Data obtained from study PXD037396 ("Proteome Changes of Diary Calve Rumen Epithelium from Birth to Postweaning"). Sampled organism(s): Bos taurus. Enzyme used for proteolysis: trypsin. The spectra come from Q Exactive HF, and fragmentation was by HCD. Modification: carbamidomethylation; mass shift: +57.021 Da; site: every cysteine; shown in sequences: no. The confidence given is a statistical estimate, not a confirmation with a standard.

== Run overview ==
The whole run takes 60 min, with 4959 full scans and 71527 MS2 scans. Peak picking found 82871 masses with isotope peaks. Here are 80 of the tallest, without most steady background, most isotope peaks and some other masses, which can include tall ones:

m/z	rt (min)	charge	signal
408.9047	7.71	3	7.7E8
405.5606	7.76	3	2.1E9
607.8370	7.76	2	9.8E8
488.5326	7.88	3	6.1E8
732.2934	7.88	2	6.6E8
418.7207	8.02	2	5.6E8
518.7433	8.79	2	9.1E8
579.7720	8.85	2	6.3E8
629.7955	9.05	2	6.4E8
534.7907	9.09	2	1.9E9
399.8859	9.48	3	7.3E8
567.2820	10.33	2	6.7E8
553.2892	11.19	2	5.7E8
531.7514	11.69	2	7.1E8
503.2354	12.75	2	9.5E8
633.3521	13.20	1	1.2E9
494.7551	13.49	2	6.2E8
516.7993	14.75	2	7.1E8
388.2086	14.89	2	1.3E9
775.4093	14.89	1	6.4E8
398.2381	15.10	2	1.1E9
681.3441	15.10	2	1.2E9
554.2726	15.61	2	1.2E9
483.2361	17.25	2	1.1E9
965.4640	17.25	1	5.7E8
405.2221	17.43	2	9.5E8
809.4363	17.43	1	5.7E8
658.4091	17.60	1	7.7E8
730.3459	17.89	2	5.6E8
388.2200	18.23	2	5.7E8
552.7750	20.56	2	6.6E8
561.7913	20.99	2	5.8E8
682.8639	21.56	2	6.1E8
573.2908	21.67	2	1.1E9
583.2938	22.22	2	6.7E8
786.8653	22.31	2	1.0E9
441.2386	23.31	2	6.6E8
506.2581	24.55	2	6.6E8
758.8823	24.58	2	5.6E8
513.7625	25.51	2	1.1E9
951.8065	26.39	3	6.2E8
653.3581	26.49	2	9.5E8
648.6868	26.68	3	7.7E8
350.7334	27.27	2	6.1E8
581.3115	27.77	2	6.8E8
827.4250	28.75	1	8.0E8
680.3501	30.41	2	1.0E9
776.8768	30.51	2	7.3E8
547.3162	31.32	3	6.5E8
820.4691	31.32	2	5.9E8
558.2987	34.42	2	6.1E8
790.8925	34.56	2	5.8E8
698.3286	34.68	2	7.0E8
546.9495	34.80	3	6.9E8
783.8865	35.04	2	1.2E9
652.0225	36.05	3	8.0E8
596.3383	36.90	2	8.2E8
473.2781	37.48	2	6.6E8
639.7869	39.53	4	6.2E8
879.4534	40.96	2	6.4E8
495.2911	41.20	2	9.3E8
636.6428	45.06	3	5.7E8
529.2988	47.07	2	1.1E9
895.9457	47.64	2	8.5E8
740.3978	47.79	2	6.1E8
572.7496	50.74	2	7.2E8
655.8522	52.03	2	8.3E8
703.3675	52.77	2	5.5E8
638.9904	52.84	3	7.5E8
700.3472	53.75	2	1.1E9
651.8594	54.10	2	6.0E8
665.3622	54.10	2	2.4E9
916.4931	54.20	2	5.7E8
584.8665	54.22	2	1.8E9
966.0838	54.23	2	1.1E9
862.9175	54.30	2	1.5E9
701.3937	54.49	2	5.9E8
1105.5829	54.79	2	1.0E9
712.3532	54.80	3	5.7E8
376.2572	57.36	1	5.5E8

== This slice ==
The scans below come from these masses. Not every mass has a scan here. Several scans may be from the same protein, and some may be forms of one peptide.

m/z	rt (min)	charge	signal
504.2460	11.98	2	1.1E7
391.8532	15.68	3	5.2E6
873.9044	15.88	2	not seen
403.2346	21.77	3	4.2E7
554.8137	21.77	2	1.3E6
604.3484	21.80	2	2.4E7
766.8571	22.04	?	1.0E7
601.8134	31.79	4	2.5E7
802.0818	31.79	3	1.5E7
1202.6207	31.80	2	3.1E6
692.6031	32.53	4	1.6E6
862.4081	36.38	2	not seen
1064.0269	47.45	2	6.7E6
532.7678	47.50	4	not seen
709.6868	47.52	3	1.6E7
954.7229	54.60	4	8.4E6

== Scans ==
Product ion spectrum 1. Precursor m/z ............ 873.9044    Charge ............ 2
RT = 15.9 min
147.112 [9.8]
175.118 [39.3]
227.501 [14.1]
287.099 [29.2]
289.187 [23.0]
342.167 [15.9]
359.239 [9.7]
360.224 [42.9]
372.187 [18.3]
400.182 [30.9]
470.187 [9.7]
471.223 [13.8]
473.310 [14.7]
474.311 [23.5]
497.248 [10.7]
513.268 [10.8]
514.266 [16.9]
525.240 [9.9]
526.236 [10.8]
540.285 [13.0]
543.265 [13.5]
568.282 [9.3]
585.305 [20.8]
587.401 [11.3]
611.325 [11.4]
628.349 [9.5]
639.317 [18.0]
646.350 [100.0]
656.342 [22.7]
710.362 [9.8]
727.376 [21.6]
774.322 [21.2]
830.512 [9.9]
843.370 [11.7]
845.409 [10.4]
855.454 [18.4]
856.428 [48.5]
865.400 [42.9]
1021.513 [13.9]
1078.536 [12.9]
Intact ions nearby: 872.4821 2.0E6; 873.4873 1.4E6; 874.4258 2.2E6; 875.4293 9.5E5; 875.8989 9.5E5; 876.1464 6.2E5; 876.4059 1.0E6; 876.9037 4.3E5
Ranked matches: none found

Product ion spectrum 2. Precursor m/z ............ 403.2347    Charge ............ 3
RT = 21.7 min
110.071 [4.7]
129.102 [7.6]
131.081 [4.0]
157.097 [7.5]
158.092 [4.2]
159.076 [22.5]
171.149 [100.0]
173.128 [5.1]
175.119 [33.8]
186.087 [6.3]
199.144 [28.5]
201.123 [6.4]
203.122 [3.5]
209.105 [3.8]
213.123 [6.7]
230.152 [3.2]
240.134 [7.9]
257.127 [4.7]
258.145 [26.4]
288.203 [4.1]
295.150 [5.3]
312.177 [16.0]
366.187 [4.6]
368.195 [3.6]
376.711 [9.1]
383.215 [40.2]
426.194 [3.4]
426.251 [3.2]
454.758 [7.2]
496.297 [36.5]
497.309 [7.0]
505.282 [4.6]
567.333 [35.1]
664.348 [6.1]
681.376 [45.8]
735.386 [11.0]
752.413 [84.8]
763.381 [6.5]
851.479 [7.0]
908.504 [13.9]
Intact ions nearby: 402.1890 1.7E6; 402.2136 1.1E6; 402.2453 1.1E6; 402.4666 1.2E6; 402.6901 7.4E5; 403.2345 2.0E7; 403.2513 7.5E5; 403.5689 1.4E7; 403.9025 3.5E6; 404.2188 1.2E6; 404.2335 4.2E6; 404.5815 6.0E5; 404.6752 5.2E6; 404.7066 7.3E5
Ranked matches:
#1 VVTGVANALAHR | near certain
What each peak is: 110.071: immonium H, 129.102: internal-GV-CO, 131.081: internal-TG-CO, 157.097: internal-GV, 158.092: y1-NH3+, 159.076: internal-TG, 171.149: a2+, 173.128: internal-VT-CO, 175.119: y1+, 186.087: internal-AN, 199.144: b2+, 201.123: internal-VT, 209.105: internal-AH, 240.134: internal-VTG-H2O, 258.145: internal-VTG, 295.150: y2-NH3+, 312.177: y2+, 366.187: y3-NH3+, 368.195: y7-NH3++, 376.711: y7++, 383.215: y3+, 426.251: y8++, 454.758: y9++, 496.297: y4+, 505.282: y10++, 567.333: y5+, 664.348: y6-NH3+, 681.376: y6+, 735.386: y7-NH3+, 752.413: y7+, 851.479: y8+, 908.504: y9+

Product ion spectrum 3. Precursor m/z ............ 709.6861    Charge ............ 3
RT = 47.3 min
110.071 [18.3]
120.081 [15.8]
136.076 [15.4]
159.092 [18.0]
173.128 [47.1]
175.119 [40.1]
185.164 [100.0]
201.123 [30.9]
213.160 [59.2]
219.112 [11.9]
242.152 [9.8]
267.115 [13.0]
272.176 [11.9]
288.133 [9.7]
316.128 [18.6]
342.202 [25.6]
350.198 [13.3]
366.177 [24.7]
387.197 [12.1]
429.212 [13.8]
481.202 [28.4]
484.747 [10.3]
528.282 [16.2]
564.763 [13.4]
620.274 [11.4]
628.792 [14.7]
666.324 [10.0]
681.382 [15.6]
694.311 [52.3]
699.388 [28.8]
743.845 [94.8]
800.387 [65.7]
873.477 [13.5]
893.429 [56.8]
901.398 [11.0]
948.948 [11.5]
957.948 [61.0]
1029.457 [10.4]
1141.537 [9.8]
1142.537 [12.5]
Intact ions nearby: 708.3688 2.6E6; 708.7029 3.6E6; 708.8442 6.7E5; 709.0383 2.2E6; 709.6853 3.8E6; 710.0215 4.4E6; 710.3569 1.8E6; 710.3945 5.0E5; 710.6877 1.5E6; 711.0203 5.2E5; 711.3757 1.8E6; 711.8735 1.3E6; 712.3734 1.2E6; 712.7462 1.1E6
Ranked matches:
#1 LVEWIVMQCGPDVGRPDR | near certain
What each peak is: 159.092: immonium W, 175.119: y1+, 185.164: a2+, 213.160: b2+, 288.133: internal-EW-CO, 316.128: internal-EW, 342.202: b3+, 350.198: y6++, 387.197: y3+, 429.212: internal-EWI, 484.747: y9++, 528.282: b4+, 564.763: y10++, 620.274: y11-NH3++, 628.792: y11++, 681.382: y6-H2O+, 694.311: y12++, 699.388: y6+, 743.845: y13++, 800.387: y14++, 893.429: y15++, 948.948: y16-H2O++, 957.948: y16++, 1142.537: b9-NH3+

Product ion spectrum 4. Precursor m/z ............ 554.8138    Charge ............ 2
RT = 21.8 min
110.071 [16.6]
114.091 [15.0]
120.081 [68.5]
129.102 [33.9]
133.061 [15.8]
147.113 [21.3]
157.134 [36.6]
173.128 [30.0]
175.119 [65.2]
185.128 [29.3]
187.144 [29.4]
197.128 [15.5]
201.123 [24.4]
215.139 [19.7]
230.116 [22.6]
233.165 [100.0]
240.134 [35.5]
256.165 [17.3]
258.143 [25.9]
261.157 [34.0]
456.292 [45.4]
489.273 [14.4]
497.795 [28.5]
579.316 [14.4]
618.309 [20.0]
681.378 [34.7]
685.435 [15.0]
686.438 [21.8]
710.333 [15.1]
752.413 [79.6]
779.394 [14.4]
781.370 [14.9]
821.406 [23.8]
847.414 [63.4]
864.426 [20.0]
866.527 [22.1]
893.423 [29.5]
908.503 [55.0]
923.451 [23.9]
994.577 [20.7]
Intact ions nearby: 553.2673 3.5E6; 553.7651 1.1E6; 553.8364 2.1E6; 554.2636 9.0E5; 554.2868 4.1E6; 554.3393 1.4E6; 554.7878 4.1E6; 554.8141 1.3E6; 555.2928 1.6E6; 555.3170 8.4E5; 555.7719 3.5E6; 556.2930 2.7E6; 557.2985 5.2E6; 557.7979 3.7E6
Relative to scan 2, the neutral mass is about 99.07 Da lighter. The two peak together, so the shorter may have broken off the longer in the ion source. Recurring here: that scan's y1+, y6+, y7+ and y9+.
Ranked matches:
#1 VTGVANALAHR | near certain
What each peak is: 110.071: immonium H, 173.128: a2+, 175.119: y1+, 201.123: b2+, 240.134: b3-H2O+, 256.165: internal-ALA, 258.143: b3+, 681.378: y6+, 752.413: y7+, 908.503: y9+

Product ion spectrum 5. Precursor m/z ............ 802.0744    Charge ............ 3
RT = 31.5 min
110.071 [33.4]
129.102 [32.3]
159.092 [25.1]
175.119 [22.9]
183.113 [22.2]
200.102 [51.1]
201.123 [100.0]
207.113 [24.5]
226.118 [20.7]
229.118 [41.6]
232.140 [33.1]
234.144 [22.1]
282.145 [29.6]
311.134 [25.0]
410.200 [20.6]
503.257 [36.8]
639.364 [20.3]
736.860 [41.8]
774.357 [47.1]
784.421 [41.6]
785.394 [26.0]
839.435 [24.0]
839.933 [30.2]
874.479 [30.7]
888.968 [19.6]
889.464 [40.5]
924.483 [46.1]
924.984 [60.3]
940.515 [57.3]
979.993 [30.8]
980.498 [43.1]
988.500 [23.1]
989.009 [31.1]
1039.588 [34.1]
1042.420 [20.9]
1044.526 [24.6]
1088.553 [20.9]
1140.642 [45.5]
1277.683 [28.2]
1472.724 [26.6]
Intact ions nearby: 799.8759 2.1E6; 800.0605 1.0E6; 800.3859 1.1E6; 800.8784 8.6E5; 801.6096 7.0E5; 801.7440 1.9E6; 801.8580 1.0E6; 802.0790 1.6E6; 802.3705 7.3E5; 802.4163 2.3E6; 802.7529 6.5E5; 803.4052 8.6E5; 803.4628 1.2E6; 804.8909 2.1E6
Ranked matches:
#1 EVAQQ[Deamidated]AVDADVHTVGVSTLAAGHK | very likely
What each peak is: 110.071: immonium H, 129.102: y1-H2O+, 200.102: internal-AQ, 201.123: a2+, 229.118: b2+, 282.145: b3-H2O+, 410.200: b4-H2O+, 639.364: y13++, 784.421: y8+, 839.435: y17++, 839.933: y17++ iso1, 888.968: y18++, 889.464: y18++ iso1, 924.483: y19++, 924.984: y19++ iso1, 940.515: y10+, 979.993: y20-H2O++, 980.498: y20-NH3++, 988.500: b20-NH3++, 989.009: y20++, 1039.588: y11+, 1044.526: y21-NH3++, 1088.553: y22++, 1140.642: y12+, 1277.683: y13+

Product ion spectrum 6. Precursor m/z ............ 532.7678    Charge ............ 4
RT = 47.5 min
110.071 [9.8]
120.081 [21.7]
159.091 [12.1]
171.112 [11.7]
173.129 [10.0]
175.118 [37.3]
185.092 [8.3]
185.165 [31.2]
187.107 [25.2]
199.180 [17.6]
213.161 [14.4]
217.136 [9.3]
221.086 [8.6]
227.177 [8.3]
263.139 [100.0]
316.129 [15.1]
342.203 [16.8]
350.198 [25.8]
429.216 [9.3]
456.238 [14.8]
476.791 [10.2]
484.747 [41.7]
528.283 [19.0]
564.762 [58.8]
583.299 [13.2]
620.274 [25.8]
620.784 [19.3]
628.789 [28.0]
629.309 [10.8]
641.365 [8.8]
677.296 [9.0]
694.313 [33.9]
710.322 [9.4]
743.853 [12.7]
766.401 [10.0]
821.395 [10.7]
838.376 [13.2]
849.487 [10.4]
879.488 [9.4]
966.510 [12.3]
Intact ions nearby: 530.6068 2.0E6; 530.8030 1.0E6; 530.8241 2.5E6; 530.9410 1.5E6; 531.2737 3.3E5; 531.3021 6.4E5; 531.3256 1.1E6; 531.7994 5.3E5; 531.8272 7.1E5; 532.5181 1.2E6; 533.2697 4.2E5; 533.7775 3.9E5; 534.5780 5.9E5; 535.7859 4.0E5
Ranked matches:
#1 LVEWIVMQCGPDVGRPDR as its M+1 isotope | near certain
What each peak is: 159.091: immonium W, 175.118: y1+, 185.165: a2+, 213.161: b2+, 316.129: internal-EW, 342.203: b3+, 350.198: y6++, 429.216: internal-EWI, 456.238: y8++, 484.747: y9++, 528.283: b4+, 564.762: y10++, 583.299: y5-NH3+, 620.274: y11-NH3++, 628.789: y11++, 641.365: b5+, 694.313: y12++, 743.853: y13++

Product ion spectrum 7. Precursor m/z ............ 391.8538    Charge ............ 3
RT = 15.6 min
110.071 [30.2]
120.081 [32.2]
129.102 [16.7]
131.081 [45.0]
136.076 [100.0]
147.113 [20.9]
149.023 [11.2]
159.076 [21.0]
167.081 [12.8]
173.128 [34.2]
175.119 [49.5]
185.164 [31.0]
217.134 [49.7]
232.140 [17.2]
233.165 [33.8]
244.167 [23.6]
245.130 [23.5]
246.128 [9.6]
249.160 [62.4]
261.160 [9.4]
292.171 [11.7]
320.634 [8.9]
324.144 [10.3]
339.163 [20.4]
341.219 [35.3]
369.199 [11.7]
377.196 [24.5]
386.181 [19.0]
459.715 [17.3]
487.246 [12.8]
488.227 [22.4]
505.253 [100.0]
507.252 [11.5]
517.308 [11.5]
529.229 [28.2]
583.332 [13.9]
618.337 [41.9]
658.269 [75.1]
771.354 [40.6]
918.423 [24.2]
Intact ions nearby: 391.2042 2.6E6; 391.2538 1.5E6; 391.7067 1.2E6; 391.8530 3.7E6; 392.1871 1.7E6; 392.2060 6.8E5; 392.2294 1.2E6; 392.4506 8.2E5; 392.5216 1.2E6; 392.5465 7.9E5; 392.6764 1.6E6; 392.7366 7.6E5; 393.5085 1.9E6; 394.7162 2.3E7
Ranked matches:
#1 SAPFIECHGR | toss-up
#2 ASPFIECHGR | toss-up
What each peak is (first sequence): 110.071: immonium H, 120.081: immonium F, 131.081: a2+, 159.076: b2+, 175.119: y1+, 232.140: y2+, 320.634: y5-H2O++, 339.163: y8+++, 369.199: y3+, 386.181: y6++, 459.715: y7++, 529.229: y4+, 658.269: y5+, 771.354: y6+, 918.423: y7+

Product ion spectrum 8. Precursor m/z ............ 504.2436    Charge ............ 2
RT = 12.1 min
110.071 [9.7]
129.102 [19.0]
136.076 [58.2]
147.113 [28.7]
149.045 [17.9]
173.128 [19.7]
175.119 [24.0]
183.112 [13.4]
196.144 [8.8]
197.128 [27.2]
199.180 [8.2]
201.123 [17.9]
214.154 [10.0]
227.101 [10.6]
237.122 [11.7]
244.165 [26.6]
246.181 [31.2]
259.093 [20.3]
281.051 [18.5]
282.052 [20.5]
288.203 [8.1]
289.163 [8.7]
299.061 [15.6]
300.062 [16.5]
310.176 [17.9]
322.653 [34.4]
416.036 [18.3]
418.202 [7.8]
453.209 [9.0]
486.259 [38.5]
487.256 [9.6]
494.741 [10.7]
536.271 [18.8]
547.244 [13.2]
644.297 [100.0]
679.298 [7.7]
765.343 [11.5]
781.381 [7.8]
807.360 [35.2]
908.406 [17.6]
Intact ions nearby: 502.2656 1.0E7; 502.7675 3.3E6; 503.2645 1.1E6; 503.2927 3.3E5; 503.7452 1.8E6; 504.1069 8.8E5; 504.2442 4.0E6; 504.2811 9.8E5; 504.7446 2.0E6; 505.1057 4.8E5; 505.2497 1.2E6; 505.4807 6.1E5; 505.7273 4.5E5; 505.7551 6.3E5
Ranked matches:
#1 VTYPEENR | near certain
What each peak is: 136.076: immonium Y, 173.128: a2+, 175.119: y1+, 183.112: b2-H2O+, 201.123: b2+, 227.101: internal-PE, 259.093: internal-EE, 289.163: y2+, 322.653: y5++, 418.202: y3+, 547.244: y4+, 644.297: y5+, 807.360: y6+, 908.406: y7+

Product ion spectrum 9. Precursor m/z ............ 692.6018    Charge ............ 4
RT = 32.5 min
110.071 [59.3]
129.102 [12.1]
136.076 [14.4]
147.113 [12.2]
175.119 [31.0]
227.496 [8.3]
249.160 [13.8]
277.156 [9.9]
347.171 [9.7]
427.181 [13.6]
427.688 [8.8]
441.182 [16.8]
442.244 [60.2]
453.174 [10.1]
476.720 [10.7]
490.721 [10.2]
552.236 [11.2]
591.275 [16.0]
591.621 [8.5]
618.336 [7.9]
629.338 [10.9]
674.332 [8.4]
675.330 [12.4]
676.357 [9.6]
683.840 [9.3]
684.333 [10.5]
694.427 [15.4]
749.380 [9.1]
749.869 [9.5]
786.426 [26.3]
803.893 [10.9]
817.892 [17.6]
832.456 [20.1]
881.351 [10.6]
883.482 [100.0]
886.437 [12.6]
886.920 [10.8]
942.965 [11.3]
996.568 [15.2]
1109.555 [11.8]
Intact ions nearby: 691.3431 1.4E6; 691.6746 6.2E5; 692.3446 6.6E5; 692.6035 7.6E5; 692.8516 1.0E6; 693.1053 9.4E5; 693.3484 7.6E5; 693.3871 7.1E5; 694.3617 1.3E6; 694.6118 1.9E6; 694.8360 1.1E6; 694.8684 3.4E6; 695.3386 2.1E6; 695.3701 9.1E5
Ranked matches:
#1 GCGPEKDHVYLQLHHLPPAQLAMR | very likely
What each peak is: 110.071: immonium H, 136.076: immonium Y, 175.119: y1+, 249.160: internal-YL-CO, 277.156: internal-YL, 441.182: b8++, 442.244: y8++, 490.721: b9++, 591.275: b15+++, 618.336: y5+, 786.426: y7+, 817.892: b14++, 881.351: b8+, 883.482: y8+, 886.437: b15++, 942.965: b16++, 996.568: y9+

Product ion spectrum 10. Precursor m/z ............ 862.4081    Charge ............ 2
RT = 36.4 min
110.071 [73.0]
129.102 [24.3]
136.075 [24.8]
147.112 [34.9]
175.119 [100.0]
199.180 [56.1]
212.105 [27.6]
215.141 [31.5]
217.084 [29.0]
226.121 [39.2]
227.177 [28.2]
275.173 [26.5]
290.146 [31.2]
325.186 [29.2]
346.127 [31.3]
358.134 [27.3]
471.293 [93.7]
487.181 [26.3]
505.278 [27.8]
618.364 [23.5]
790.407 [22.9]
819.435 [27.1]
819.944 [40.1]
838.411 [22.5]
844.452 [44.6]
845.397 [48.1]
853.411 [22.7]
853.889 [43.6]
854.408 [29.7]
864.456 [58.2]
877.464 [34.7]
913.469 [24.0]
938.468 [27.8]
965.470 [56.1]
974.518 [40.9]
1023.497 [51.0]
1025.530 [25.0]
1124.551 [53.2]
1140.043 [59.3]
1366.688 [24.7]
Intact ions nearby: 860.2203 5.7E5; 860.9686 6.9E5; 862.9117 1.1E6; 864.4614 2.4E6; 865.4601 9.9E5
Ranked matches:
#1 NDQELTSDALQQSFK | very likely
What each peak is: 129.102: y1-H2O+, 147.112: y1+, 358.134: b3+, 487.181: b4+, 853.411: precursor-H2O++, 853.889: precursor-NH3++, 1023.497: y9+, 1124.551: y10+, 1366.688: y12+

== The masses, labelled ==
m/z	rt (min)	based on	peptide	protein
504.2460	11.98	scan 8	VTYPEENR	SLC14A1
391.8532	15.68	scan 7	SAPFIECHGR (uncertain)	COL4A1, if the peptide is right
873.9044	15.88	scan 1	no label	-
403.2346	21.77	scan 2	VVTGVANALAHR	Hemoglobin fetal subunit beta (P02081) (or a close relative)
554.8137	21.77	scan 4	VTGVANALAHR	Hemoglobin fetal subunit beta (P02081) (or a close relative)
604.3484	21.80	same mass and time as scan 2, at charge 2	VVTGVANALAHR	Hemoglobin fetal subunit beta (P02081) (or a close relative)
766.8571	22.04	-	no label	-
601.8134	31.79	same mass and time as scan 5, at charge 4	EVAQQ[Deamidated]AVDADVHTVGVSTLAAGHK	MMUT
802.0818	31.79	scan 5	EVAQQ[Deamidated]AVDADVHTVGVSTLAAGHK	MMUT
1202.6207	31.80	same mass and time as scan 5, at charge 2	EVAQQ[Deamidated]AVDADVHTVGVSTLAAGHK	MMUT
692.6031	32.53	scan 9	GCGPEKDHVYLQLHHLPPAQLAMR	SDHA
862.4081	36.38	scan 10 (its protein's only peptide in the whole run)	NDQELTSDALQQSFK	TRIP4 (rests on one peptide)
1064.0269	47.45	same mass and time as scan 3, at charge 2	LVEWIVMQCGPDVGRPDR	TAGLN
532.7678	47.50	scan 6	LVEWIVMQCGPDVGRPDR as its M+1 isotope	TAGLN
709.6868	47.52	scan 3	LVEWIVMQCGPDVGRPDR	TAGLN
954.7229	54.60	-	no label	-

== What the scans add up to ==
- Scans 2 and 4: 2 peptides of Hemoglobin fetal subunit beta (P02081). These scans cover residues 132-143 of its 145 residues.